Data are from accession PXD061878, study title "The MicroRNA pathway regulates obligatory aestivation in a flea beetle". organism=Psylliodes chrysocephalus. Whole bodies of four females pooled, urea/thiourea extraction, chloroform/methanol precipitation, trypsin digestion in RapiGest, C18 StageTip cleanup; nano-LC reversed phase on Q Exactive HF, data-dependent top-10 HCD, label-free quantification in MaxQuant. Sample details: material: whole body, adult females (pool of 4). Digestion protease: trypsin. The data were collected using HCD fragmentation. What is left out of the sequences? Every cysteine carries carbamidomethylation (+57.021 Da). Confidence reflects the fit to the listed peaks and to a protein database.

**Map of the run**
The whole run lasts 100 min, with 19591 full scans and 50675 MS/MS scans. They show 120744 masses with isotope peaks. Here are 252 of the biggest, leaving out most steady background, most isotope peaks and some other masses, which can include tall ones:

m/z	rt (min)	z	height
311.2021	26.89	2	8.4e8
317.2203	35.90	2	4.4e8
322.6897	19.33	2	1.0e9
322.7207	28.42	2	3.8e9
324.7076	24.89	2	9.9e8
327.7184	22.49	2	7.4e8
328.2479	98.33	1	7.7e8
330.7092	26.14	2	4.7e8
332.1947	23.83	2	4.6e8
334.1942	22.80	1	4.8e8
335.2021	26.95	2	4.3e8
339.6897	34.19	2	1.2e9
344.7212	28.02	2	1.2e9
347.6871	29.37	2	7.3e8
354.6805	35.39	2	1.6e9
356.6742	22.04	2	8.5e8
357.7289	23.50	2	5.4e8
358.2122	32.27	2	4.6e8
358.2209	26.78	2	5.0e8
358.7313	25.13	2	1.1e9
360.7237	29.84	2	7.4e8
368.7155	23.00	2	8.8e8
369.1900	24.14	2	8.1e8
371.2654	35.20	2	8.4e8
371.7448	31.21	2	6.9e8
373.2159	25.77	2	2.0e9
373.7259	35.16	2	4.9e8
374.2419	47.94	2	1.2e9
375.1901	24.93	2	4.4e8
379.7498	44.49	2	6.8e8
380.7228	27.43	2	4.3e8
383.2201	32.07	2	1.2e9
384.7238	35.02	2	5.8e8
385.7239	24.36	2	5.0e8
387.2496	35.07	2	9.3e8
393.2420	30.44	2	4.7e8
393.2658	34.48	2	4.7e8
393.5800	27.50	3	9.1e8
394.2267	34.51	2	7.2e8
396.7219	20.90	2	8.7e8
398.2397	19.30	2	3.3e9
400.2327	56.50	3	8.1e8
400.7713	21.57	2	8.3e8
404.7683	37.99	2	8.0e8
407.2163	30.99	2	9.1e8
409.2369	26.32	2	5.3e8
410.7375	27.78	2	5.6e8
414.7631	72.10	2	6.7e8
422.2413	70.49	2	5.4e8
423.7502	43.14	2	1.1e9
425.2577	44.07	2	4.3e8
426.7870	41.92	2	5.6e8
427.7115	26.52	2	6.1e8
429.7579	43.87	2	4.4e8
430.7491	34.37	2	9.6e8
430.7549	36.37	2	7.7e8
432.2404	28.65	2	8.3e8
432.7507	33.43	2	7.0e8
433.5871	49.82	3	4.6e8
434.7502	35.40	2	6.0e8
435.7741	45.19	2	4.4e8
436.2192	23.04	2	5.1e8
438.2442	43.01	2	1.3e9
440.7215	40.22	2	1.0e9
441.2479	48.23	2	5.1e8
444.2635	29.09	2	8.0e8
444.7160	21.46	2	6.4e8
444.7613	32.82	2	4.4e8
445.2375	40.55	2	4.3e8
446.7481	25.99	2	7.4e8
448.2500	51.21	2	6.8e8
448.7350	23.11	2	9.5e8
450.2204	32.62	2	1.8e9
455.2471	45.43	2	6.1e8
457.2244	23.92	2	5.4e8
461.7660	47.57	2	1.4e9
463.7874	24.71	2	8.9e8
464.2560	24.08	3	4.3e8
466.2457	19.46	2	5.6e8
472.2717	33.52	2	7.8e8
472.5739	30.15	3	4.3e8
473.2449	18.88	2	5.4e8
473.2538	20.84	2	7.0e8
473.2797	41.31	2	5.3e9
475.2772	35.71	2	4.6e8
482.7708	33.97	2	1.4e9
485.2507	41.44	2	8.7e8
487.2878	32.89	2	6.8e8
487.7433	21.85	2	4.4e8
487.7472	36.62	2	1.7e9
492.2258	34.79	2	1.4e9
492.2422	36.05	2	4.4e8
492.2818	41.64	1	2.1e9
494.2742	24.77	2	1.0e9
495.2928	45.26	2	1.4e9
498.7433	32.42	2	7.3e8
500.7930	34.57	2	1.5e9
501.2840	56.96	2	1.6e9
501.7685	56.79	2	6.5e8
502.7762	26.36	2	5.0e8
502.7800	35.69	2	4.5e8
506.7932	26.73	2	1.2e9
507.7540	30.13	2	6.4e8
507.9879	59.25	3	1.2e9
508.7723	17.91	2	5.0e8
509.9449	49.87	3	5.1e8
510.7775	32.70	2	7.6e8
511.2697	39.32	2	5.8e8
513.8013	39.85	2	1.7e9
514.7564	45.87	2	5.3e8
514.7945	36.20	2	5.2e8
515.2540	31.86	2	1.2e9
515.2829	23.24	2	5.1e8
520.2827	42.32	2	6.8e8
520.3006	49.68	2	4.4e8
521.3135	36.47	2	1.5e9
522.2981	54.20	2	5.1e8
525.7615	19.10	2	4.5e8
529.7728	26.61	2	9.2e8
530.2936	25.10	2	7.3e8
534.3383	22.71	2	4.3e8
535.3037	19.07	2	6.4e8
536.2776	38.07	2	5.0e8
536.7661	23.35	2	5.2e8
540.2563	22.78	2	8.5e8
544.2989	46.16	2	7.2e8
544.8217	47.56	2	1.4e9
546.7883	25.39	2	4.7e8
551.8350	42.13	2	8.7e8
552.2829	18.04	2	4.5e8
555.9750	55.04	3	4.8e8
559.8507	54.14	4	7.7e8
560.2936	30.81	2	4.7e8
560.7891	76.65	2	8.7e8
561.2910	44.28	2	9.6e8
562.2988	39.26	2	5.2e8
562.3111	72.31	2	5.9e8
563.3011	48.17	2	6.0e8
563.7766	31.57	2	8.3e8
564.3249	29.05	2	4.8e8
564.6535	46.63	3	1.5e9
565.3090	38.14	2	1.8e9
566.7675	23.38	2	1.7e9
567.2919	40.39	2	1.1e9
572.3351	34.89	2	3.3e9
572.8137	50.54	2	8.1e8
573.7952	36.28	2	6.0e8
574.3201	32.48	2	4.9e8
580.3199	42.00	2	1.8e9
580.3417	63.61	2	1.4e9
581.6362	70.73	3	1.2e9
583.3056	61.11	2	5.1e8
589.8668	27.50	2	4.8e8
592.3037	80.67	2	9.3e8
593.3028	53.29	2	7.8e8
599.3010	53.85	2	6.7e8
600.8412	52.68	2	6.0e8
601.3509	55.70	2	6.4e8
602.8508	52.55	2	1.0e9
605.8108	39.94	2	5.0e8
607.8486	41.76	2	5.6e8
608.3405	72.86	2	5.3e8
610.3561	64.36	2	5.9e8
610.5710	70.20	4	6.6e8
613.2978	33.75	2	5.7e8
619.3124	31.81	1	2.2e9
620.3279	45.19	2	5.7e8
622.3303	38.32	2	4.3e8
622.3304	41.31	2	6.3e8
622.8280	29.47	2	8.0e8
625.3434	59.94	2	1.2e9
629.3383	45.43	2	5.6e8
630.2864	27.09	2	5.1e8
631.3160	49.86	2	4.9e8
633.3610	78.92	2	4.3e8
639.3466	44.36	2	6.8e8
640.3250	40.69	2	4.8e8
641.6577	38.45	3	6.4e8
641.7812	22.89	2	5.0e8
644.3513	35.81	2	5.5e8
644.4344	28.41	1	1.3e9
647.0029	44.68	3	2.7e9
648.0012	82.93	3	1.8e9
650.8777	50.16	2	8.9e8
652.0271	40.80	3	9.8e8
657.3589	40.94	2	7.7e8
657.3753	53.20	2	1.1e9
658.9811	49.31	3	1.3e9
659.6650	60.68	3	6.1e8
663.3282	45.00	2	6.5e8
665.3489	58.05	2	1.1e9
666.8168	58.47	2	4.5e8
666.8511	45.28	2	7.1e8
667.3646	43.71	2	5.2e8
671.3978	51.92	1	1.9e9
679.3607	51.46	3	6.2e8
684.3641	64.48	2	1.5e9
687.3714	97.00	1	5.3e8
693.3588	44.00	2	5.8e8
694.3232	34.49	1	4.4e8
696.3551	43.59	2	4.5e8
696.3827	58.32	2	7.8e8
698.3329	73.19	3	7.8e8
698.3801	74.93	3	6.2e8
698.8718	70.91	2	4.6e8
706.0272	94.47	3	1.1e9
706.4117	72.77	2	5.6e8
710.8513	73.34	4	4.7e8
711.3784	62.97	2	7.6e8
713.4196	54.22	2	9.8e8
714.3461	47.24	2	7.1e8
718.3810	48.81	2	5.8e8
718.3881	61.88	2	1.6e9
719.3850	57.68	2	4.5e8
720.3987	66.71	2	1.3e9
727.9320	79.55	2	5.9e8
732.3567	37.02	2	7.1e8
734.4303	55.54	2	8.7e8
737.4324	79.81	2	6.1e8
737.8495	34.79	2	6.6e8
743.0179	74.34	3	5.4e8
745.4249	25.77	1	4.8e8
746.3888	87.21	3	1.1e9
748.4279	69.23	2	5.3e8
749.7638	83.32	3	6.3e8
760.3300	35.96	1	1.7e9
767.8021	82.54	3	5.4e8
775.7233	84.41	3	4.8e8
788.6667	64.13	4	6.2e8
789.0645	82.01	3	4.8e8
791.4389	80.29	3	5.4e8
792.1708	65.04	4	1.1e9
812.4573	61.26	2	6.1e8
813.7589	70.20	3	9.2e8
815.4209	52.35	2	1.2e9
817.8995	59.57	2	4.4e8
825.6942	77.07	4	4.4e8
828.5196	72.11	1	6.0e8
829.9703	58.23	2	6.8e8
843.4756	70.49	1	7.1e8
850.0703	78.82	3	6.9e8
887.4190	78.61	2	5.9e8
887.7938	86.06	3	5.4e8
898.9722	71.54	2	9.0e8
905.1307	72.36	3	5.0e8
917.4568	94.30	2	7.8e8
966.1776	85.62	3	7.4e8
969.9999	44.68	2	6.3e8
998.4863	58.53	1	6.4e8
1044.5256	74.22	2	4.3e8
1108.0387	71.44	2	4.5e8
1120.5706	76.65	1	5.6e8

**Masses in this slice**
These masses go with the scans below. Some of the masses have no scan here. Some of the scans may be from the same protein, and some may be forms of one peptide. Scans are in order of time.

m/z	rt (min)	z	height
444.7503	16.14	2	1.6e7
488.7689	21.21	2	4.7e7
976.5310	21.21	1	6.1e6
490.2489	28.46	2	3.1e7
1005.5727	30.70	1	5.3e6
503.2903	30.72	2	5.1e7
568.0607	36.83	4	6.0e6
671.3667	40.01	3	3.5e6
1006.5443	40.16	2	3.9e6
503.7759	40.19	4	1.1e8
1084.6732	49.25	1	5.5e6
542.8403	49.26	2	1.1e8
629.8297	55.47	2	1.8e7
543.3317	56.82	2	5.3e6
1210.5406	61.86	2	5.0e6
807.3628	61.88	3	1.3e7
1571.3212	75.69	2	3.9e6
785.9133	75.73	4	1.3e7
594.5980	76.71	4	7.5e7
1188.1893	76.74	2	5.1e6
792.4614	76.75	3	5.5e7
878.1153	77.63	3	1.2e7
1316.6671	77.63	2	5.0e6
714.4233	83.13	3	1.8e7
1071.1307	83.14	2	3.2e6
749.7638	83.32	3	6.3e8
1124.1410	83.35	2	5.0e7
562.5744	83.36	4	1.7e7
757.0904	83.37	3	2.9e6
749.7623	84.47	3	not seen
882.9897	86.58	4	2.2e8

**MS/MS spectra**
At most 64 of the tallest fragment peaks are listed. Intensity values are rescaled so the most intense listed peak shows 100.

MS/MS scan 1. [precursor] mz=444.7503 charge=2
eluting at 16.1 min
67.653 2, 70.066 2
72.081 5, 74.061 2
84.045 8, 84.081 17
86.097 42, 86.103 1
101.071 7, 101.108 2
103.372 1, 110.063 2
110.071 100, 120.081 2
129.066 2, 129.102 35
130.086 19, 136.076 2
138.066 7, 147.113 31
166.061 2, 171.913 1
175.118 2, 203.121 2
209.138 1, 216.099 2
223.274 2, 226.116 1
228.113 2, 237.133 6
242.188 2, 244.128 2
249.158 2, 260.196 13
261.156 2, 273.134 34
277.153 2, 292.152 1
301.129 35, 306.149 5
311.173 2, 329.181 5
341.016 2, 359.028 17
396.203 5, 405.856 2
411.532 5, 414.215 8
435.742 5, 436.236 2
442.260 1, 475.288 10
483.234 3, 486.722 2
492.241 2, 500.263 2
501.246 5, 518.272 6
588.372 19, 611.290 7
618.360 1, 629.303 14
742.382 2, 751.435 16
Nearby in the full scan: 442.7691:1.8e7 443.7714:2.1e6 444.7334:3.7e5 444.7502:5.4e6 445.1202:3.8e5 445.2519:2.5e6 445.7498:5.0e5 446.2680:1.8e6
Assignment: HYISQIK
How sure: 0.99
Annotation: y(1) 147.113, y(2) 260.196, y(4) 475.288, y(5) 588.372, y(6) 751.435, b(2) 301.129, b(3) 414.215, b(4) 501.246, b(5) 629.303, b(6) 742.382, y(1)-H2O 129.102, y(1)-NH3 130.086, y(2)-H2O 242.188, b(3)-H2O 396.203, b(4)-H2O 483.234, b(5)-H2O 611.290, b(5)-H2O(2+) 306.149, a(2) 273.134, precursor-H2O(2+) 435.742, precursor-NH3(2+) 436.236, internal SQ 216.099, internal YI-CO 249.158, internal YI 277.153, internal ISQ-H2O 311.173, internal ISQ 329.181, Imm-Q-NH3 84.045, Imm-K-NH3 84.081, Imm-L/I 86.097, Imm-Q 101.071, Imm-K 101.108, Imm-H 110.071, Imm-Y 136.076

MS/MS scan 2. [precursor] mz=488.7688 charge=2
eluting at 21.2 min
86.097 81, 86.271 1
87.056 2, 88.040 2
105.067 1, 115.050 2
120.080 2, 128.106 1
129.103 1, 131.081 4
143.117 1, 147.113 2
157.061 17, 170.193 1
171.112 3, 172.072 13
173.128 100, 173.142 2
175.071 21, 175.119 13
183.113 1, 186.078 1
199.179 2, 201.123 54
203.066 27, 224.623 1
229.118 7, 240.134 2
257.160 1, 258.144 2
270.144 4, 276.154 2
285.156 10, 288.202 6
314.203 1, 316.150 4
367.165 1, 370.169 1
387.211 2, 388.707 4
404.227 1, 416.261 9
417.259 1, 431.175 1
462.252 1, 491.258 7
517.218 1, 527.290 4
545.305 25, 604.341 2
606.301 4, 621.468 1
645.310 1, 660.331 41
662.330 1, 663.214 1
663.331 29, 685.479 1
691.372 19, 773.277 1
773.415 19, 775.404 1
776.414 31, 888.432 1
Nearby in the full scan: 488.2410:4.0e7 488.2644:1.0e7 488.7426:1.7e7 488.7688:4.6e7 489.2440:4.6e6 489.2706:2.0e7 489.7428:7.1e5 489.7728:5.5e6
Assignment: SILGGSSVEK
How sure: 0.98
Annotation: y(1) 147.113, y(2) 276.154, y(4) 462.252, y(6) 606.301, y(7) 663.331, y(8) 776.414, y(8)(2+) 388.707, b(2) 201.123, b(3) 314.203, y(1)-H2O 129.103, y(2)-H2O 258.144, y(7)-H2O 645.310, b(2)-H2O 183.113, a(2) 173.128, internal GG-CO 87.056, internal GG 115.050, internal LG-CO 143.117, internal SS-H2O 157.061, internal LG 171.112, internal SS 175.071, internal VE 229.118, Imm-L/I 86.097
Looks chimeric with: SDLDEQLR, 2+, precursor 488.24. Ions: y(1) 175.119, b(2) 203.066, y(2) 288.202, b(3) 316.150, y(3) 416.261, b(4) 431.175, y(4) 545.305, y(5) 660.331, y(6) 773.415, y(7) 888.432

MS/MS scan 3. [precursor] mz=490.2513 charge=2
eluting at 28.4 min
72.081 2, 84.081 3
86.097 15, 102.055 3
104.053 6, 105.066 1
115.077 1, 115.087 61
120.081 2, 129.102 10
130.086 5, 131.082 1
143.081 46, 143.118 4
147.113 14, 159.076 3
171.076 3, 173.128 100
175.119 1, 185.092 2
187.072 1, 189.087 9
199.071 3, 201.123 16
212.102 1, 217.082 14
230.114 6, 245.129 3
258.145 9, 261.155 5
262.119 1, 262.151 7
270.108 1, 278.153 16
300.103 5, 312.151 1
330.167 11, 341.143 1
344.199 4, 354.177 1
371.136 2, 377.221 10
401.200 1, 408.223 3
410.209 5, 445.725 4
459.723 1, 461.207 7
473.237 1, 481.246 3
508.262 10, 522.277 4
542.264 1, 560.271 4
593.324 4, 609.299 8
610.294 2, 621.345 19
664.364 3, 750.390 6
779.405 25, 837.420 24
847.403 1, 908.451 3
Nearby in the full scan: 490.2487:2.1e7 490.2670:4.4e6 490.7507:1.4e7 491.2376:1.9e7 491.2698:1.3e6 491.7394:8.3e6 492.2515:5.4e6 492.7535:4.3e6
Assignment: AASELMVMK
How sure: 0.99
Annotation: y(1) 147.113, y(2) 278.153, y(3) 377.221, y(4) 508.262, y(5) 621.345, y(6) 750.390, y(7) 837.420, y(8) 908.451, b(2) 143.081, b(3) 230.114, y(1)-H2O 129.102, y(1)-NH3 130.086, y(7)-H2O(2+) 410.209, y(8)-H2O(2+) 445.725, b(3)-H2O 212.102, b(4)-H2O 341.143, a(2) 115.087, precursor-H2O(2+) 481.246, internal AS-CO 131.082, internal AS 159.076, internal SE-CO 189.087, internal SE-H2O 199.071, internal SE 217.082, internal SEL 330.167, internal LMV 344.199, internal ASEL 401.200, internal SELM 461.207, Imm-V 72.081, Imm-K-NH3 84.081, Imm-L/I 86.097, Imm-E 102.055, Imm-M 104.053

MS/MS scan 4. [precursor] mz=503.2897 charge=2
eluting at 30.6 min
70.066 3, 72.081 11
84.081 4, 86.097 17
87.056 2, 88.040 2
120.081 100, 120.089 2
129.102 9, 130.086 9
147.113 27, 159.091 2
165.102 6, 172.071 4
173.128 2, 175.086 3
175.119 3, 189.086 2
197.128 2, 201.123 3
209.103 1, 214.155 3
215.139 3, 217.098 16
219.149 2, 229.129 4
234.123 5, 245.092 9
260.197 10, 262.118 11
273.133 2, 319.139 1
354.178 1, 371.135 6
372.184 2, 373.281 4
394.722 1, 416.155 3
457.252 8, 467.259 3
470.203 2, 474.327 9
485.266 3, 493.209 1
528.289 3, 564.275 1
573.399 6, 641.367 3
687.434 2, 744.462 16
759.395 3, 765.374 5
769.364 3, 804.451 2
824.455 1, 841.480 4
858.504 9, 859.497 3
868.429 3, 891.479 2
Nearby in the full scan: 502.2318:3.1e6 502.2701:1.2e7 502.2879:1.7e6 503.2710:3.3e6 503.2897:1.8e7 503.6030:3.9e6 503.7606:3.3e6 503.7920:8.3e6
Assignment: FNGNVTLIK
How sure: 0.99
Annotation: y(1) 147.113, y(2) 260.197, y(3) 373.281, y(4) 474.327, y(5) 573.399, y(6) 687.434, y(7) 744.462, y(8) 858.504, b(2) 262.118, b(3) 319.139, y(1)-H2O 129.102, y(1)-NH3 130.086, y(8)-NH3 841.480, b(2)-NH3 245.092, b(4)-NH3 416.155, a(2) 234.123, internal NG 172.071, internal VT-CO 173.128, internal TL-H2O 197.128, internal VT 201.123, internal TL 215.139, Imm-V 72.081, Imm-K-NH3 84.081, Imm-L/I 86.097, Imm-N 87.056, Imm-F 120.081

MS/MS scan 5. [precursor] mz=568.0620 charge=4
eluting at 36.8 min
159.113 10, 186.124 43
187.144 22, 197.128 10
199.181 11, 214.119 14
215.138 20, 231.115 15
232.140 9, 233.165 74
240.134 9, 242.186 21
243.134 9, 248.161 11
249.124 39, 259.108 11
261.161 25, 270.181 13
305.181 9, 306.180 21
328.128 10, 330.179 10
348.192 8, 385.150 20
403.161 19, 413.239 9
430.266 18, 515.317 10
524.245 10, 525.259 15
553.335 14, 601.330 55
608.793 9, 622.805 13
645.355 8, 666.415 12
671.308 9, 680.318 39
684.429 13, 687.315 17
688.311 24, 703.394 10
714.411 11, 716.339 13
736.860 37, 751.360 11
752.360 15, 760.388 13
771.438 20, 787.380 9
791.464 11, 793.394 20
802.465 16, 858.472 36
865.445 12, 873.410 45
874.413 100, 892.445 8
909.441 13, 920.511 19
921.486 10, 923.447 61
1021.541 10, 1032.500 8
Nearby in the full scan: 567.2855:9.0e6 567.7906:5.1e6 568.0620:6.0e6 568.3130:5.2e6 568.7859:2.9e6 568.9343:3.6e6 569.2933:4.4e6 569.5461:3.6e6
Assignment: EKVTLLLLDGSHSYVATHTGK
How sure: 0.90
Annotation: y(3) 305.181, y(12)(2+) 622.805, y(13)(2+) 680.318, y(14)(2+) 736.860, y(15)(2+) 793.394, b(6) 684.429, y(2)-H2O 186.124, y(7)-H2O(2+) 348.192, y(13)-H2O(2+) 671.308, b(2)-H2O 240.134, b(5)-H2O 553.335, b(6)-H2O 666.415, b(12)-NH3(2+) 645.355

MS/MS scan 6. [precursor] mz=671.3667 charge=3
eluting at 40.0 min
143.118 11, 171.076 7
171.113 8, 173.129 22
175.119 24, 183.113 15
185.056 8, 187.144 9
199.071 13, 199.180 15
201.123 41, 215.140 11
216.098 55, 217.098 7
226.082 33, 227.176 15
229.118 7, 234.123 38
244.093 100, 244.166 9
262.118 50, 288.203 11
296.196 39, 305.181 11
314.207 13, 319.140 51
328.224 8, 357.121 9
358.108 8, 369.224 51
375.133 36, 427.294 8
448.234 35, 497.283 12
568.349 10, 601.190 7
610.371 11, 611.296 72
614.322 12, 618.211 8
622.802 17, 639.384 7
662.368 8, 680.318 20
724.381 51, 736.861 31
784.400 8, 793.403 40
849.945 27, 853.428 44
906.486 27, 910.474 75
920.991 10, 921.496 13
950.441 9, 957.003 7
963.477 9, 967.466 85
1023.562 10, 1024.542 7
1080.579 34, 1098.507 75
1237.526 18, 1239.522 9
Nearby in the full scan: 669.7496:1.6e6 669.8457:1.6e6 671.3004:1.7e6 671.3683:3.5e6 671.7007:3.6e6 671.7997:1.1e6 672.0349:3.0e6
Against scan 5, the neutral mass is about 257.14 Da lighter. Recurring here: that scan's y(3), y(12)(2+), y(13)(2+), y(14)(2+) and y(15)(2+). Moved by the same mass: that scan's b(6) to 427.294 (b(4) here).
Assignment: VTLLLLDGSHSYVATHTGK
How sure: 0.99
Annotation: y(3) 305.181, y(6) 614.322, y(9) 963.477, y(12)(2+) 622.802, y(13)(2+) 680.318, y(14)(2+) 736.861, y(15)(2+) 793.403, y(16)(2+) 849.945, y(17)(2+) 906.486, y(18)(2+) 957.003, b(2) 201.123, b(3) 314.207, b(4) 427.294, y(15)-H2O(2+) 784.400, b(2)-H2O 183.113, b(3)-H2O 296.196, a(2) 173.129, internal TLL 328.224
Looks chimeric with: NEMNELYCLR, 2+, precursor 671.30. Ions: y(1) 175.119, b(2) 244.093, y(2) 288.203, b(3) 375.133, y(3) 448.234, y(4) 611.296, y(5) 724.381, y(6) 853.428, y(7) 967.466, y(8) 1098.507

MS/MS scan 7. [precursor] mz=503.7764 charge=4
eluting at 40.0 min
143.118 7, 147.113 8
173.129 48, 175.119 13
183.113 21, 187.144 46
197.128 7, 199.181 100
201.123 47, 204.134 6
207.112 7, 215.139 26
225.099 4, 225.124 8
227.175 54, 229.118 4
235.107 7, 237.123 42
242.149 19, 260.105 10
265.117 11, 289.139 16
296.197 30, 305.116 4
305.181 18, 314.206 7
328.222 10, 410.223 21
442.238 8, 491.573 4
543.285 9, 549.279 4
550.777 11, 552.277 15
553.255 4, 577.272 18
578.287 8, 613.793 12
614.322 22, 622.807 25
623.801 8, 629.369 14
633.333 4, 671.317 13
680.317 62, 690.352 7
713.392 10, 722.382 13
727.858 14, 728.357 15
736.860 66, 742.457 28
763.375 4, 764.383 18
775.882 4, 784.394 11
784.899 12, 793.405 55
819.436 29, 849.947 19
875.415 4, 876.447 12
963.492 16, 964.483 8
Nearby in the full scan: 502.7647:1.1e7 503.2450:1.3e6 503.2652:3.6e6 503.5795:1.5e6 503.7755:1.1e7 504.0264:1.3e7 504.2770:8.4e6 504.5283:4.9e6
Same neutral mass as scan 6, at another charge and at about the same time. The peaks in common include that scan's y(3), y(6), y(9), y(12)(2+), y(13)(2+), y(14)(2+), y(15)(2+) and y(16)(2+).
Assignment: VTLLLLDGSHSYVATHTGK
How sure: 0.99
Annotation: y(1) 147.113, y(2) 204.134, y(3) 305.181, y(4) 442.238, y(5) 543.285, y(6) 614.322, y(7) 713.392, y(8) 876.447, y(9) 963.492, y(10)(2+) 550.777, y(12)(2+) 622.807, y(13)(2+) 680.317, y(14)(2+) 736.860, y(14)(3+) 491.573, y(15)(2+) 793.405, y(16)(2+) 849.947, b(2) 201.123, b(3) 314.206, y(12)-H2O(2+) 613.793, y(13)-H2O(2+) 671.317, y(14)-H2O(2+) 727.858, y(14)-NH3(2+) 728.357, y(15)-H2O(2+) 784.394, y(15)-NH3(2+) 784.899, b(2)-H2O 183.113, b(3)-H2O 296.197, a(2) 173.129, internal TL-CO 187.144, internal TL-H2O 197.128, internal LL-CO 199.181, internal TL 215.139, internal SH 225.099, internal LL 227.175, internal LD 229.118, internal TLL 328.222

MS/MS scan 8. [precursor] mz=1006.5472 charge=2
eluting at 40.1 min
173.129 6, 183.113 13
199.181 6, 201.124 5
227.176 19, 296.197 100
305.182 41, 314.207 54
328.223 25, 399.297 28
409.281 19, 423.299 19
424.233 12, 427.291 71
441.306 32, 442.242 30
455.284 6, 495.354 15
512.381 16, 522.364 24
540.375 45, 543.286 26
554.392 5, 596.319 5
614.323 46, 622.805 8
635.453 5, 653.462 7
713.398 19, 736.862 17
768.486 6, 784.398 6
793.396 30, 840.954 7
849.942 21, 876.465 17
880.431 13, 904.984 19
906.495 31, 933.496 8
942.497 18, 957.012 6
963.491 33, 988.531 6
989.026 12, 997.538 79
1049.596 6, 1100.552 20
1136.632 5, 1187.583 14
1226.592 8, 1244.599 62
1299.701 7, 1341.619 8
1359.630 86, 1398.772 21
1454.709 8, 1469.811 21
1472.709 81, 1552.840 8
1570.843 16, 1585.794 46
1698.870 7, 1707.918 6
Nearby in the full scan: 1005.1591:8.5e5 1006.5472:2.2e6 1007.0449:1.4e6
The same neutral mass as scan 6, at another charge and at about the same time. Recurring here: that scan's y(6), y(9), y(12)(2+), y(14)(2+), y(15)(2+), y(16)(2+), y(17)(2+) and y(18)(2+).
Assignment: VTLLLLDGSHSYVATHTGK
How sure: 0.99
Annotation: y(3) 305.182, y(4) 442.242, y(5) 543.286, y(6) 614.323, y(7) 713.398, y(8) 876.465, y(9) 963.491, y(10) 1100.552, y(11) 1187.583, y(12) 1244.599, y(12)(2+) 622.805, y(13) 1359.630, y(14) 1472.709, y(14)(2+) 736.862, y(15) 1585.794, y(15)(2+) 793.396, y(16) 1698.870, y(16)(2+) 849.942, y(17)(2+) 906.495, y(18)(2+) 957.012, b(2) 201.124, b(3) 314.207, b(4) 427.291, b(5) 540.375, b(6) 653.462, b(7) 768.486, b(10) 1049.596, b(11) 1136.632, b(12) 1299.701, b(13) 1398.772, b(14) 1469.811, b(15) 1570.843, b(16) 1707.918, b(17)(2+) 904.984, b(18)(2+) 933.496, y(4)-H2O 424.233, y(6)-H2O 596.319, y(12)-H2O 1226.592, y(13)-H2O 1341.619, y(14)-H2O 1454.709, y(15)-H2O(2+) 784.398, y(16)-H2O(2+) 840.954, b(2)-H2O 183.113, b(3)-H2O 296.197, b(4)-H2O 409.281, b(5)-H2O 522.364, b(6)-H2O 635.453, b(15)-H2O 1552.840, a(2) 173.129, a(4) 399.297, a(5) 512.381, precursor-H2O(2+) 997.538, internal LL-CO 199.181, internal LL 227.176, internal TLL 328.223, internal TLLL 441.306, internal LLLD 455.284

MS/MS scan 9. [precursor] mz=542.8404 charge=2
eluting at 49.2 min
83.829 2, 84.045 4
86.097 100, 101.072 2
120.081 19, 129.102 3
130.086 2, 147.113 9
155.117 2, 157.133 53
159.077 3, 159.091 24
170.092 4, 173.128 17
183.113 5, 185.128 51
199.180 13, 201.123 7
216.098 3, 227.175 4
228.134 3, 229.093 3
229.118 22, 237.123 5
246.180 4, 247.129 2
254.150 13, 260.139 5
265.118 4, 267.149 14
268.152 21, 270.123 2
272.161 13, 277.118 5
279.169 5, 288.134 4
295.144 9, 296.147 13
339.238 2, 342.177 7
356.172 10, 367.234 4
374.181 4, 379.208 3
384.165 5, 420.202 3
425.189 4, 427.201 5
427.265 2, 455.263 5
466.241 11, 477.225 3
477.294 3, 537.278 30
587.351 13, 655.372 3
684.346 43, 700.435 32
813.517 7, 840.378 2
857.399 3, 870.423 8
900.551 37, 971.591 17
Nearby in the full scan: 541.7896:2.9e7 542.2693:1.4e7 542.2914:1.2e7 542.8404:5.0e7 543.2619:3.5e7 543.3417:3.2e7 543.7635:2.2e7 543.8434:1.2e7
Assignment: IASILNNLVK
How sure: 0.99
Annotation: y(1) 147.113, y(2) 246.180, y(5) 587.351, y(6) 700.435, y(7) 813.517, y(8) 900.551, y(9) 971.591, b(2) 185.128, b(3) 272.161, y(1)-H2O 129.102, y(1)-NH3 130.086, y(9)-H2O(2+) 477.294, b(3)-H2O 254.150, b(4)-H2O 367.234, a(2) 157.133, internal AS 159.077, internal SI-CO 173.128, internal SI-H2O 183.113, internal IL-CO 199.180, internal SI 201.123, internal IL 227.175, internal LN 228.134, internal NN 229.093, internal LNN 342.177, internal ILNN 455.263, Imm-L/I 86.097
Looks chimeric with: GGTWFASFGR, 2+, precursor 543.26. Ions: b(3) 216.098, y(3) 379.208, y(4) 466.241, y(5) 537.278, y(6) 684.346, y(7) 870.423

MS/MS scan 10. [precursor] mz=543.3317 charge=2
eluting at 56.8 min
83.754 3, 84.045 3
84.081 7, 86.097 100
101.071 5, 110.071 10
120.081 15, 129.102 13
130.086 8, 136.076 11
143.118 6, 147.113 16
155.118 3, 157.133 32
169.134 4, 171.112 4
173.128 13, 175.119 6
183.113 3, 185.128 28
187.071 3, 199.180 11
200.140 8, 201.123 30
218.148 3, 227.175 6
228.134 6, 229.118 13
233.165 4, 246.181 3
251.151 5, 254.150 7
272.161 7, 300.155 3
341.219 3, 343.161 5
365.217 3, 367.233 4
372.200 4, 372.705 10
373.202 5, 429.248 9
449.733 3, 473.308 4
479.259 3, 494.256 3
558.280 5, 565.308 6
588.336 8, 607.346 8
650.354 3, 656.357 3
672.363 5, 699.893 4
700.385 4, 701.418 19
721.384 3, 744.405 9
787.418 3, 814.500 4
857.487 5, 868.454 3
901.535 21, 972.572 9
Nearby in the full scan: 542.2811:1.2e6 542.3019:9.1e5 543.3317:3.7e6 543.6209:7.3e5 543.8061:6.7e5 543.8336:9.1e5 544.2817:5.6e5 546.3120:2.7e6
Relative to scan 9, this peptide measures about 0.98 Da heavier. Shared peaks include that scan's b(2), b(3), y(1) and y(2). Moved by the same mass: that scan's y(5) to 588.336, y(6) to 701.418, y(7) to 814.500, y(8) to 901.535, y(9) to 972.572.
Assignment: IASILN(+0.98)NLVK
How sure: 0.95
Annotation: y(1) 147.113, y(2) 246.181, y(4) 473.308, y(5) 588.336, y(6) 701.418, y(7) 814.500, y(8) 901.535, y(9) 972.572, b(2) 185.128, b(3) 272.161, y(1)-H2O 129.102, y(1)-NH3 130.086, b(3)-H2O 254.150, b(4)-H2O 367.233, a(2) 157.133, internal SI-CO 173.128, internal SI-H2O 183.113, internal IL-CO 199.180, internal NL-CO 200.140, internal SI 201.123, internal IL 227.175, internal NL 228.134, internal LN(+0.98) 229.118, internal LN(+0.98)N 343.161, Imm-K-NH3 84.081, Imm-L/I 86.097

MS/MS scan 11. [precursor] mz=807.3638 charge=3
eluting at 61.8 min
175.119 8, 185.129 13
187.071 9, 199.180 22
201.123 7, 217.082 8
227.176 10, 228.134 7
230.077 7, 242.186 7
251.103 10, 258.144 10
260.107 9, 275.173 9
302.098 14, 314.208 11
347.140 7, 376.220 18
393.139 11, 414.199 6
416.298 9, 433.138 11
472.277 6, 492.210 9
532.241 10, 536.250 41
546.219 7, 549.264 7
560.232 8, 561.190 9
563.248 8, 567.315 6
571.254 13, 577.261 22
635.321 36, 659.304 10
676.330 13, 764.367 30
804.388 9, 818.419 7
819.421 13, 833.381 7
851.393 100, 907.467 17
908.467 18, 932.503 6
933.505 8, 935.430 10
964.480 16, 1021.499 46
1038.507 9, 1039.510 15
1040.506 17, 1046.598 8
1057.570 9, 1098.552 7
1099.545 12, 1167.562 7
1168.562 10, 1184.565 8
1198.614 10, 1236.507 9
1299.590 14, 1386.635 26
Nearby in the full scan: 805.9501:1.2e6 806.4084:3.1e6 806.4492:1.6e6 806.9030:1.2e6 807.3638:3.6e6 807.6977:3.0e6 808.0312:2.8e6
Assignment: AIDNYVQMGEDYGLSEVCTQK
How sure: 0.99
Annotation: y(2) 275.173, y(3) 376.220, y(4) 536.250, y(5) 635.321, y(6) 764.367, y(7) 851.393, y(8) 964.480, y(9) 1021.499, y(10) 1184.565, y(11) 1299.590, b(2) 185.129, b(4) 414.199, b(5) 577.261, b(6) 676.330, b(7) 804.388, b(8) 935.430, y(2)-NH3 258.144, y(7)-H2O 833.381, b(5)-NH3 560.232, b(6)-NH3 659.304, a(5) 549.264, internal GE 187.071, internal LS 201.123, internal SE 217.082, internal VQ 228.134, internal DN 230.077, internal QM 260.107, internal GED 302.098, internal DNY 393.139, internal MGED 433.138, internal DNYV 492.210

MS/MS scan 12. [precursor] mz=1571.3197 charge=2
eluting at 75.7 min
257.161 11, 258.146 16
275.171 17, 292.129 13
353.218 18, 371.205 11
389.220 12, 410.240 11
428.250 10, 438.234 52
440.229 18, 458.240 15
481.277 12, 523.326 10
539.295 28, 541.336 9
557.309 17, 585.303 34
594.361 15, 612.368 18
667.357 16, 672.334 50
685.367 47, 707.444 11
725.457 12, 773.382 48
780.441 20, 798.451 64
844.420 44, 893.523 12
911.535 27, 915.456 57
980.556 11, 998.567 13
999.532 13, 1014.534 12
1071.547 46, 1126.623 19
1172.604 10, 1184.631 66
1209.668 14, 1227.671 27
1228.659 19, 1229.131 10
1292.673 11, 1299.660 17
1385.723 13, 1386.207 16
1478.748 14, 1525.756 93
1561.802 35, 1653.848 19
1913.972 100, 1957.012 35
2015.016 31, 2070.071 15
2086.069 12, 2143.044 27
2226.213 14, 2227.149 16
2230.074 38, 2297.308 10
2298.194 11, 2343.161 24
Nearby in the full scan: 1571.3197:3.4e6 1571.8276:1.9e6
Assignment: LAWSVQILSGATPYKPEDIGVAATSFYQK as its M+1 isotope
How sure: 0.99
Annotation: y(2) 275.171, y(3) 438.234, y(4) 585.303, y(5) 672.334, y(6) 773.382, y(7) 844.420, y(8) 915.456, y(9) 1014.534, y(10) 1071.547, y(11) 1184.631, y(12) 1299.660, y(14) 1525.756, y(15) 1653.848, y(17) 1913.972, y(18) 2015.016, y(19) 2086.069, y(22) 2343.161, y(24)(2+) 1292.673, y(26)(2+) 1385.723, y(27)(2+) 1478.748, b(3) 371.205, b(4) 458.240, b(5) 557.309, b(6) 685.367, b(7) 798.451, b(8) 911.535, b(9) 998.567, b(11) 1126.623, b(12) 1227.671, b(18) 1957.012, b(19) 2070.071, y(2)-H2O 257.161, y(2)-NH3 258.146, b(4)-H2O 440.229, b(5)-H2O 539.295, b(6)-H2O 667.357, b(7)-H2O 780.441, b(8)-H2O 893.523, b(9)-H2O 980.556, b(12)-H2O 1209.668, precursor-H2O(2+) 1561.802, internal YQ 292.129, internal PYK 389.220, internal SVQI 428.250

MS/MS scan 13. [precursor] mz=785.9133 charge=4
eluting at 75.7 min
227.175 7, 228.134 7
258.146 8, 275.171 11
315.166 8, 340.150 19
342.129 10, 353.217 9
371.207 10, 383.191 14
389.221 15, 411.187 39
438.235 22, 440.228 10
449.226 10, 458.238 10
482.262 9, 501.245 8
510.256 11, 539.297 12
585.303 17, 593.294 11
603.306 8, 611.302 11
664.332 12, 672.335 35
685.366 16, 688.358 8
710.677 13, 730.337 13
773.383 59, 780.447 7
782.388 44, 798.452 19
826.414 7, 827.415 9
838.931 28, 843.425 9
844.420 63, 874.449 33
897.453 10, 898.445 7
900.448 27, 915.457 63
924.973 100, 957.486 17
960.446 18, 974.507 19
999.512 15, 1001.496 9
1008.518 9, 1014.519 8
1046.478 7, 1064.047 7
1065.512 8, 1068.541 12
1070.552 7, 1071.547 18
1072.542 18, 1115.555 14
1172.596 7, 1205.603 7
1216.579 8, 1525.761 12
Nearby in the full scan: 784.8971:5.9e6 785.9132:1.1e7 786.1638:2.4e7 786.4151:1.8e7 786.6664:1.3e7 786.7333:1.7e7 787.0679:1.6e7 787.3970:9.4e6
Assignment: LAWSVQILSGATPYKPEDIGVAATSFYQK
How sure: 0.99
Annotation: y(2) 275.171, y(3) 438.235, y(4) 585.303, y(5) 672.335, y(6) 773.383, y(7) 844.420, y(8) 915.457, y(9) 1014.519, y(10) 1071.547, y(14) 1525.761, y(17)(2+) 957.486, y(21)(2+) 1115.555, b(3) 371.207, b(4) 458.238, b(6) 685.366, b(7) 798.452, y(2)-NH3 258.146, y(7)-H2O 826.414, y(8)-H2O 897.453, y(8)-H2O(2+) 449.226, y(16)-NH3(2+) 900.448, b(4)-H2O 440.228, b(5)-H2O 539.297, b(7)-H2O 780.447, internal IL 227.175, internal VQ 228.134, internal SVQ 315.166, internal PED 342.129, internal PYK 389.221, internal WSVQ 501.245, internal PEDIGV 611.302, internal PYKPED 730.337, y(10)+i 1072.542

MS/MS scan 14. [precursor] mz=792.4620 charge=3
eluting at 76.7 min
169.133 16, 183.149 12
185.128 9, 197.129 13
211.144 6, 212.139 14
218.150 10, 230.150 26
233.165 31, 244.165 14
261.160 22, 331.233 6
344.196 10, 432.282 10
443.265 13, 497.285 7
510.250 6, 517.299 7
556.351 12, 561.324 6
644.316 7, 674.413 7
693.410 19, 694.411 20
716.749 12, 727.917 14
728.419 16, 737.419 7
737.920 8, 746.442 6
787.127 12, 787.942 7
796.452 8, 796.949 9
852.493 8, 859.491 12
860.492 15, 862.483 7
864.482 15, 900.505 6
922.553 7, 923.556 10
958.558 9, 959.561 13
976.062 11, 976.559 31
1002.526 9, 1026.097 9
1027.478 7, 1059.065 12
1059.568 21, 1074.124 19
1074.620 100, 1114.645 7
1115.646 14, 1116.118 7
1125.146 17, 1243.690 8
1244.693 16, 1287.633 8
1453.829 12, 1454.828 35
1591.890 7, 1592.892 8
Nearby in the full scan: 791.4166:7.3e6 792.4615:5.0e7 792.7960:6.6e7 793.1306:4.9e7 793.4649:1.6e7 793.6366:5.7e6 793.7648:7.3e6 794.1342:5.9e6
Assignment: KTPVFVLHPIEGVVNALETLAK
How sure: 0.99
Annotation: y(2) 218.150, y(3) 331.233, y(4) 432.282, y(5) 561.324, y(6) 674.413, y(8) 859.491, y(9) 958.558, y(11) 1114.645, y(12) 1243.690, y(14) 1453.829, y(16)(2+) 852.493, b(2) 230.150, b(8) 922.553, y(7)-NH3 728.419, b(2)-H2O 212.139, internal PVF 344.196, internal PVFV 443.265, internal FVLH 497.285, internal PVFVL 556.351, internal PVFVLH 693.410

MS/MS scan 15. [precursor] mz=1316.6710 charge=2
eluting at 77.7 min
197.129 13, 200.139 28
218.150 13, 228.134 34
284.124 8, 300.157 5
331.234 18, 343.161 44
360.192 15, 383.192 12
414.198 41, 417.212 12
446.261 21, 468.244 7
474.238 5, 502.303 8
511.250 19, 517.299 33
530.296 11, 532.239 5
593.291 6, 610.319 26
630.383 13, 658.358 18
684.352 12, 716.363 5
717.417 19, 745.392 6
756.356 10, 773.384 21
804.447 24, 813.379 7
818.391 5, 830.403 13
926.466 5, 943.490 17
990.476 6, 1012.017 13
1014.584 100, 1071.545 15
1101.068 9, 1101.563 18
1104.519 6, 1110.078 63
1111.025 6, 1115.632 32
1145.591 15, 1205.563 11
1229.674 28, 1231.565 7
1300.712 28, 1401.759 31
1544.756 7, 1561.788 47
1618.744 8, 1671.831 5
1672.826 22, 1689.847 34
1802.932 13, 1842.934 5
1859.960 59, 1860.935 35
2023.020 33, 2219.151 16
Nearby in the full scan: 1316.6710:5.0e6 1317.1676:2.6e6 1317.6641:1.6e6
Assignment: NIDAPVYGLQCTANTPLSSIADLAK
How sure: 0.99
Annotation: y(2) 218.150, y(3) 331.234, y(4) 446.261, y(5) 517.299, y(6) 630.383, y(7) 717.417, y(8) 804.447, y(10) 1014.584, y(11) 1115.632, y(12) 1229.674, y(13) 1300.712, y(14) 1401.759, y(15) 1561.788, y(16) 1689.847, y(17) 1802.932, y(18) 1859.960, y(19) 2023.020, y(19)(2+) 1012.017, y(21) 2219.151, y(21)(2+) 1110.078, y(22)(2+) 1145.591, b(2) 228.134, b(3) 343.161, b(4) 414.198, b(5) 511.250, b(6) 610.319, b(7) 773.384, b(8) 830.403, b(9) 943.490, b(10) 1071.545, b(15) 1618.744, y(15)-NH3 1544.756, y(16)-H2O 1671.831, y(16)-NH3 1672.826, y(18)-NH3 1842.934, y(21)-H2O(2+) 1101.068, y(21)-NH3(2+) 1101.563, b(6)-NH3 593.291, b(7)-NH3 756.356, b(8)-NH3 813.379, b(9)-NH3 926.466, a(2) 200.139, a(7) 745.392, internal PV 197.129, internal DAP 284.124, internal IDA 300.157, internal PVY 360.192, internal DAPV 383.192, internal PVYG 417.212, internal PVYGL 530.296, internal PVYGLQ 658.358

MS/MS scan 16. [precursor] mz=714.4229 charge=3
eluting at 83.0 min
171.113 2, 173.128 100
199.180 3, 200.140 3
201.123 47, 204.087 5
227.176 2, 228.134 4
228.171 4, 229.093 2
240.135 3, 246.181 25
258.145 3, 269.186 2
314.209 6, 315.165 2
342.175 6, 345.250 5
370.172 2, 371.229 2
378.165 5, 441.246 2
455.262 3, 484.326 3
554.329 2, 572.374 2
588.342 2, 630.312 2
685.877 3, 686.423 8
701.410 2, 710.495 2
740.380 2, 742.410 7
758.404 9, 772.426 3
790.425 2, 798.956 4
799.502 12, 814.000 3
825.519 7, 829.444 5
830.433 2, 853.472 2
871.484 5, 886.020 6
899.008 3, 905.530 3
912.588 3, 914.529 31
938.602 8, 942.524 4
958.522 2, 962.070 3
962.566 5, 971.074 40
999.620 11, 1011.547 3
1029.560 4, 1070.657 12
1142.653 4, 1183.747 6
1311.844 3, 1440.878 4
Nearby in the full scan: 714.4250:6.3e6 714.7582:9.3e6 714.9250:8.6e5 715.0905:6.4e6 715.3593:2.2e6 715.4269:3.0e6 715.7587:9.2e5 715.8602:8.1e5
Compared with scan 2, the neutral mass is about 1164.72 Da heavier. The peaks in common include scan 2's b(2) and b(3). Shifted by that mass, divided by the ion's charge: scan 2's y(1) to 1311.844 (y(12) here), y(2) to 1440.878 (y(13) here), y(8)(2+) to 971.074 (y(19)(2+) here).
Assignment: SILGGSSVEKIASILNNLVKV
How sure: 0.99
Annotation: y(2) 246.181, y(3) 345.250, y(3)(2+) 173.128, y(5) 572.374, y(6) 686.423, y(7) 799.502, y(8) 912.588, y(9) 999.620, y(10) 1070.657, y(11) 1183.747, y(12) 1311.844, y(13) 1440.878, y(15)(2+) 814.000, y(17)(2+) 886.020, y(18)(2+) 914.529, y(19)(2+) 971.074, b(2) 201.123, b(3) 314.209, b(4) 371.229, b(9) 830.433, b(10) 958.522, b(12) 1142.653, b(18)(2+) 899.008, y(2)-H2O 228.171, y(18)-H2O(2+) 905.530, y(19)-H2O(2+) 962.070, y(19)-NH3(2+) 962.566, internal LG 171.113, internal IL-CO 199.180, internal LN-CO 200.140, internal IL 227.176, internal LN 228.134, internal NN 229.093, internal EK-H2O 240.135, internal EK 258.145, internal LGGS 315.165, internal LNN 342.175, internal NNLV 441.246, internal ILNN 455.262

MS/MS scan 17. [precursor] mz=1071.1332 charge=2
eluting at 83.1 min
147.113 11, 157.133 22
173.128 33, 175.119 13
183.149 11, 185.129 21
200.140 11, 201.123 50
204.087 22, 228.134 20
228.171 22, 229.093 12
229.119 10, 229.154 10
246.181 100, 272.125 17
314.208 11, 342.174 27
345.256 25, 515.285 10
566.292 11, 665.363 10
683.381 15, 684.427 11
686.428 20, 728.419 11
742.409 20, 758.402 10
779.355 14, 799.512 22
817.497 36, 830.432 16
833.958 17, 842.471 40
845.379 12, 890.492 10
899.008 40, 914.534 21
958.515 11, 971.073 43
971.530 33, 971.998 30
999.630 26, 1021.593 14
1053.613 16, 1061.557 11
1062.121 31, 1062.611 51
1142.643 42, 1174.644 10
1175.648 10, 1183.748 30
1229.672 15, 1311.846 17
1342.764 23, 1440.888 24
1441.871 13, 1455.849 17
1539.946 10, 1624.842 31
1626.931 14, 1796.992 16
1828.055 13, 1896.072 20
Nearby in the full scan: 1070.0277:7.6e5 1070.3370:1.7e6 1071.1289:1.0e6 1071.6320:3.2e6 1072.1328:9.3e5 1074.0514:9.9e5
The same neutral mass as scan 16, at another charge and at about the same time. Shared peaks include scan 16's y(6), y(7), y(9), y(11), y(12), y(13), y(18)(2+) and y(19)(2+).
Assignment: SILGGSSVEKIASILNNLVKV
How sure: 0.99
Annotation: y(2) 246.181, y(3) 345.256, y(6) 686.428, y(7) 799.512, y(9) 999.630, y(11) 1183.748, y(12) 1311.846, y(13) 1440.888, y(14) 1539.946, y(18) 1828.055, y(18)(2+) 914.534, y(19)(2+) 971.073, b(2) 201.123, b(3) 314.208, b(6) 515.285, b(9) 830.432, b(10) 958.515, b(12) 1142.643, b(13) 1229.672, b(14) 1342.764, b(15) 1455.849, b(15)(2+) 728.419, b(17)(2+) 842.471, b(18) 1796.992, b(18)(2+) 899.008, b(19) 1896.072, y(2)-H2O 228.171, y(2)-NH3 229.154, b(8)-H2O 683.381, b(11)-H2O 1053.613, b(17)-NH3(2+) 833.958, b(18)-NH3(2+) 890.492, a(2) 173.128, precursor-H2O(2+) 1062.121, precursor-NH3(2+) 1062.611, internal IA-CO 157.133, internal IA 185.129, internal LN-CO 200.140, internal LN 228.134, internal NN 229.093, internal VE 229.119

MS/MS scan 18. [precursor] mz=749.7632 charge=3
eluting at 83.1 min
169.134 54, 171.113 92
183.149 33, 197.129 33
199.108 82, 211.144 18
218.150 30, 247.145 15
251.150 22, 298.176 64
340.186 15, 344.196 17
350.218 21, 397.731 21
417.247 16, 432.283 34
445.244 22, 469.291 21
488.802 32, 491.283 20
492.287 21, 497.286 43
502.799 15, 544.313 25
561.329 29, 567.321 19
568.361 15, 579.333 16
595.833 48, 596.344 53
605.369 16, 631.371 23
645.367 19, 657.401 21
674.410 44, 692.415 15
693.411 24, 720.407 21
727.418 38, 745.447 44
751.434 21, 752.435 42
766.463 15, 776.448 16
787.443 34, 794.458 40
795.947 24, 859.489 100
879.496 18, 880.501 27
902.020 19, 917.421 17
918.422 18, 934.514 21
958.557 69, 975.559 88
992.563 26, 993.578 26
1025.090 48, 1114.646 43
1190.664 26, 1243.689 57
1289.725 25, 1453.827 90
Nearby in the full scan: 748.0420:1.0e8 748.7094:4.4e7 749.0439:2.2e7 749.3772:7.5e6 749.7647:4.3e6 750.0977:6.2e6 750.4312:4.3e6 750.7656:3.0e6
Relative to scan 14, this peptide measures about 128.10 Da lighter. Recurring here: that scan's y(4), y(5), y(6), y(8), y(9), y(11), y(12) and y(14). Shifted by that mass: scan 14's b(8) to 794.458 (b(7) here).
Assignment: TPVFVLHPIEGVVNALETLAK
How sure: 0.99
Annotation: y(2) 218.150, y(4) 432.283, y(5) 561.329, y(6) 674.410, y(7) 745.447, y(8) 859.489, y(9) 958.557, y(11) 1114.646, y(12) 1243.689, y(14) 1453.827, y(14)(2+) 727.418, y(15)(2+) 795.947, y(17)(2+) 902.020, y(18)(2+) 975.559, y(19)(2+) 1025.090, b(2) 199.108, b(3) 298.176, b(4) 445.244, b(5) 544.313, b(6) 657.401, b(7) 794.458, b(7)(2+) 397.731, b(9)(2+) 502.799, b(10)(2+) 567.321, b(11) 1190.664, b(11)(2+) 595.833, b(12) 1289.725, b(12)(2+) 645.367, b(15)(2+) 787.443, b(7)-H2O 776.448, a(2) 171.113, a(4) 417.247, a(7) 766.463, internal PV-CO 169.134, internal PI-CO 183.149, internal PV 197.129, internal PI 211.144, internal VF 247.145, internal LH 251.150, internal PIE 340.186, internal PVF 344.196, internal VLH 350.218, internal FVLH 497.286, internal PVFVLH 693.411

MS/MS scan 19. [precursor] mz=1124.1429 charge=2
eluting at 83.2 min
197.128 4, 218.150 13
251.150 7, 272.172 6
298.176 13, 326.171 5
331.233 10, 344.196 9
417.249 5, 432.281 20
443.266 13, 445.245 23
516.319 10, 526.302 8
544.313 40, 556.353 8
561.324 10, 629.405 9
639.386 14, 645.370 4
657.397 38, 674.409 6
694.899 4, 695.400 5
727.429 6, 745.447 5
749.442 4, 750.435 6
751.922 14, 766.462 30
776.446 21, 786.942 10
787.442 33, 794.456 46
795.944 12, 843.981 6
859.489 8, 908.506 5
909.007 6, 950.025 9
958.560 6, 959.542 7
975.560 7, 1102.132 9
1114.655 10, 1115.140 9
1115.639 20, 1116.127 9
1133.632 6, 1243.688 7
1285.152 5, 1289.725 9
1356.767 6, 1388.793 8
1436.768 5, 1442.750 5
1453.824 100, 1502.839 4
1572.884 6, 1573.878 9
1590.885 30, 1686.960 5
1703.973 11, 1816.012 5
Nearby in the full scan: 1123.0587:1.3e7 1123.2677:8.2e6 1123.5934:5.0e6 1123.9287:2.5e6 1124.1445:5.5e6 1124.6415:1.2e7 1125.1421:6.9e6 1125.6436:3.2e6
The same neutral mass as scan 18, in a different charge state and at about the same time. The peaks in common include scan 18's y(7), y(8), y(9), y(11), y(12), y(14), y(15)(2+) and y(18)(2+).
Assignment: TPVFVLHPIEGVVNALETLAK
How sure: 0.99
Annotation: y(2) 218.150, y(3) 331.233, y(4) 432.281, y(5) 561.324, y(6) 674.409, y(7) 745.447, y(8) 859.489, y(9) 958.560, y(11) 1114.655, y(12) 1243.688, y(13) 1356.767, y(14) 1453.824, y(15) 1590.885, y(15)(2+) 795.944, y(16) 1703.973, y(18)(2+) 975.560, b(3) 298.176, b(4) 445.245, b(5) 544.313, b(6) 657.397, b(7) 794.456, b(10) 1133.632, b(12) 1289.725, b(12)(2+) 645.370, b(13) 1388.793, b(13)(2+) 694.899, b(14) 1502.839, b(14)(2+) 751.922, b(15) 1573.878, b(15)(2+) 787.442, b(16) 1686.960, b(16)(2+) 843.981, b(17) 1816.012, b(17)(2+) 908.506, y(15)-H2O 1572.884, y(15)-H2O(2+) 786.942, b(5)-H2O 526.302, b(6)-H2O 639.386, b(7)-H2O 776.446, b(18)-H2O(2+) 950.025, a(4) 417.249, a(5) 516.319, a(6) 629.405, a(7) 766.462, precursor-H2O(2+) 1115.140, precursor-NH3(2+) 1115.639, internal PV 197.128, internal LH 251.150, internal PVF 344.196, internal PVFV 443.266, internal PVFVL 556.353, b(13)(2+)+i 695.400, b(17)(2+)+i 909.007

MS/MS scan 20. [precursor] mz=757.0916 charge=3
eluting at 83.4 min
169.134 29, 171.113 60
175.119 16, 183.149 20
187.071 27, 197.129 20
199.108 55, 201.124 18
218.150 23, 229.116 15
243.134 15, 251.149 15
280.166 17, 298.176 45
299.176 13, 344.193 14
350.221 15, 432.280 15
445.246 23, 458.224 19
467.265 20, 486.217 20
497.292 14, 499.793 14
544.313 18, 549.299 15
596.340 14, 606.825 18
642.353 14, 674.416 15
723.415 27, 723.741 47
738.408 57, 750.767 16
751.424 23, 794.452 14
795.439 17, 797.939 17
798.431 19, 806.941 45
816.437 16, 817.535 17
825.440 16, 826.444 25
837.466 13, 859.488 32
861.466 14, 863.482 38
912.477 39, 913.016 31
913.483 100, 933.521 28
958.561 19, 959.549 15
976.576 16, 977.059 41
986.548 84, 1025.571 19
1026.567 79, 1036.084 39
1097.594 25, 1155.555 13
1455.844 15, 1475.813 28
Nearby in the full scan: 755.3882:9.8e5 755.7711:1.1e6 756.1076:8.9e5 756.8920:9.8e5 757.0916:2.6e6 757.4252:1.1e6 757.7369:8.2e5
Compared with scan 19, this peptide measures about 21.98 Da heavier. Recurring here: that scan's b(4), b(5), b(7), y(2), y(4), y(6), y(8) and y(9). Moved by the same mass, divided by the ion's charge: scan 19's b(15)(2+) to 798.431, y(14) to 1475.813, y(15)(2+) to 806.941, y(18)(2+) to 986.548.
Assignment: TPVFVLHPIEGVVNALETLAK, carrying a sodium ion in place of a proton (+21.982 Da) at an undetermined site
How sure: 0.90
Annotation: y(2) 218.150, y(4) 432.280, y(6) 674.416, y(8) 859.488, y(9) 958.561, y(14) 1475.813, y(14)(2+) 738.408, y(15)(2+) 806.941, y(16)(2+) 863.482, y(17)(2+) 913.016, y(18)(2+) 986.548, y(19)(2+) 1036.084, b(2) 199.108, b(3) 298.176, b(4) 445.246, b(5) 544.313, b(7) 794.452, b(11)(2+) 606.825, b(15)(2+) 798.431, b(19)(2+) 1026.567, y(2)-NH3 201.124, y(15)-H2O(2+) 797.939, b(3)-H2O 280.166, a(2) 171.113, precursor-NH3(3+) 751.424, internal PV-CO 169.134, internal PV 197.129, internal LE 243.134, internal LH 251.149, internal VLH 350.221

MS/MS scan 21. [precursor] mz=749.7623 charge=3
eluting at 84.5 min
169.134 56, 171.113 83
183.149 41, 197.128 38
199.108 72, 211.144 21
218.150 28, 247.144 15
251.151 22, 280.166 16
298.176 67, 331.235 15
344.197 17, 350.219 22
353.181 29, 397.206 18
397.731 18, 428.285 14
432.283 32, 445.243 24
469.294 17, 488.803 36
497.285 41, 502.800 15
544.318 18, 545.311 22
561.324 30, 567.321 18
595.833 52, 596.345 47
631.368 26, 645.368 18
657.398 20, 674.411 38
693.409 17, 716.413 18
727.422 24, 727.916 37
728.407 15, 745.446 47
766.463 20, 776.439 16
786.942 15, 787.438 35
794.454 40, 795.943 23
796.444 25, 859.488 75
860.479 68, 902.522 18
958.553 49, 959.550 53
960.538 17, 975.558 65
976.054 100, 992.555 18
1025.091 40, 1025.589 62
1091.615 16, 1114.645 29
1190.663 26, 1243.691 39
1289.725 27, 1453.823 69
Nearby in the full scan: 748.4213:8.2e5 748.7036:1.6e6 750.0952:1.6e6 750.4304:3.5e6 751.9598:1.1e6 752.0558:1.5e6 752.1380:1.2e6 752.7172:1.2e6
The same precursor as scan 18. The peaks in common include scan 18's y(9), y(11), y(12), y(14), y(14)(2+), y(15)(2+), y(18)(2+) and y(19)(2+).
Assignment: TPVFVLHPIEGVVNALETLAK
How sure: 0.99
Annotation: y(2) 218.150, y(3) 331.235, y(4) 432.283, y(5) 561.324, y(6) 674.411, y(7) 745.446, y(8) 859.488, y(9) 958.553, y(11) 1114.645, y(12) 1243.691, y(14) 1453.823, y(14)(2+) 727.422, y(15)(2+) 795.943, y(18)(2+) 975.558, y(19)(2+) 1025.091, b(2) 199.108, b(3) 298.176, b(4) 445.243, b(5) 544.318, b(6) 657.398, b(7) 794.454, b(7)(2+) 397.731, b(9)(2+) 502.800, b(10)(2+) 567.321, b(11) 1190.663, b(11)(2+) 595.833, b(12) 1289.725, b(12)(2+) 645.368, b(15)(2+) 787.438, y(15)-H2O(2+) 786.942, b(3)-H2O 280.166, b(7)-H2O 776.439, a(2) 171.113, a(7) 766.463, internal PV-CO 169.134, internal PI-CO 183.149, internal PV 197.128, internal PI 211.144, internal VF 247.144, internal LH 251.151, internal PVF 344.197, internal VLH 350.219, internal PIEG 397.206, internal FVLH 497.285, internal PVFVLH 693.409, y(15)(2+)+i 796.444, y(9)+i 959.550, y(18)(2+)+i 976.054, y(19)(2+)+i 1025.589

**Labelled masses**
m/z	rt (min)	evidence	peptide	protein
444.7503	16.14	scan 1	HYISQIK	Fatty acid synthase (A0A9P0DBQ1)
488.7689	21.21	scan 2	SILGGSSVEK	Fatty acid synthase (A0A9P0DBQ1)
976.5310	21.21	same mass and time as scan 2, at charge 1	SILGGSSVEK	Fatty acid synthase (A0A9P0DBQ1)
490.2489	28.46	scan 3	AASELMVMK	Fatty acid synthase (A0A9P0DBQ1)
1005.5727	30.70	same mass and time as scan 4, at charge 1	FNGNVTLIK	Fatty acid synthase (A0A9P0DBQ1)
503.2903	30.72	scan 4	FNGNVTLIK	Fatty acid synthase (A0A9P0DBQ1)
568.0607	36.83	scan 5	EKVTLLLLDGSHSYVATHTGK	Fatty acid synthase (A0A9P0DBQ1)
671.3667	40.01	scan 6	VTLLLLDGSHSYVATHTGK	Fatty acid synthase (A0A9P0DBQ1)
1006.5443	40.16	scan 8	VTLLLLDGSHSYVATHTGK	Fatty acid synthase (A0A9P0DBQ1)
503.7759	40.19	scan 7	VTLLLLDGSHSYVATHTGK	Fatty acid synthase (A0A9P0DBQ1)
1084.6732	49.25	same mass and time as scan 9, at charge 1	IASILNNLVK	Fatty acid synthase (A0A9P0DBQ1)
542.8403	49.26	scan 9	IASILNNLVK	Fatty acid synthase (A0A9P0DBQ1)
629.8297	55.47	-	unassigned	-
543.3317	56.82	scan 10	IASILN(+0.98)NLVK	Fatty acid synthase (A0A9P0DBQ1)
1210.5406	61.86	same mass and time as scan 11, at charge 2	AIDNYVQMGEDYGLSEVCTQK	Fatty acid synthase (A0A9P0DBQ1)
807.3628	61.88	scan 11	AIDNYVQMGEDYGLSEVCTQK	Fatty acid synthase (A0A9P0DBQ1)
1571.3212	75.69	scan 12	LAWSVQILSGATPYKPEDIGVAATSFYQK as its M+1 isotope	Fatty acid synthase (A0A9P0DBQ1)
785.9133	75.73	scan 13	LAWSVQILSGATPYKPEDIGVAATSFYQK	Fatty acid synthase (A0A9P0DBQ1)
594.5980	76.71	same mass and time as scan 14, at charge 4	KTPVFVLHPIEGVVNALETLAK	Fatty acid synthase (A0A9P0DBQ1)
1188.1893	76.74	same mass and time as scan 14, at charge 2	KTPVFVLHPIEGVVNALETLAK	Fatty acid synthase (A0A9P0DBQ1)
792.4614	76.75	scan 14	KTPVFVLHPIEGVVNALETLAK	Fatty acid synthase (A0A9P0DBQ1)
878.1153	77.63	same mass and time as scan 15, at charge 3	NIDAPVYGLQCTANTPLSSIADLAK	Fatty acid synthase (A0A9P0DBQ1)
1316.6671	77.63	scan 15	NIDAPVYGLQCTANTPLSSIADLAK	Fatty acid synthase (A0A9P0DBQ1)
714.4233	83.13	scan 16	SILGGSSVEKIASILNNLVKV	Fatty acid synthase (A0A9P0DBQ1)
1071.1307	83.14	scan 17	SILGGSSVEKIASILNNLVKV	Fatty acid synthase (A0A9P0DBQ1)
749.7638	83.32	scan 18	TPVFVLHPIEGVVNALETLAK	Fatty acid synthase (A0A9P0DBQ1)
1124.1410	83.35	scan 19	TPVFVLHPIEGVVNALETLAK	Fatty acid synthase (A0A9P0DBQ1)
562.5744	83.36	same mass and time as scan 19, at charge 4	TPVFVLHPIEGVVNALETLAK	Fatty acid synthase (A0A9P0DBQ1)
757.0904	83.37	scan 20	TPVFVLHPIEGVVNALETLAK with a sodium ion in place of a proton (+21.982 Da) (unlocalised)	Fatty acid synthase (A0A9P0DBQ1)
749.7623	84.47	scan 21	TPVFVLHPIEGVVNALETLAK	Fatty acid synthase (A0A9P0DBQ1)
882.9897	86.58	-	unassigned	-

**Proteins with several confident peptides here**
- Scans 1, 2, 3, 4, 5, 6, 7, 8, 9, 10, 11, 12, 13, 14, 15, 16, 17, 18, 19, 20 and 21: 13 peptides of Fatty acid synthase (PSYICH_LOCUS15116, A0A9P0DBQ1). These scans cover residues 2126-2179, 2211-2231, 2264-2272, 2278-2306, 2319-2348 and 2360-2380 of its 2380 residues.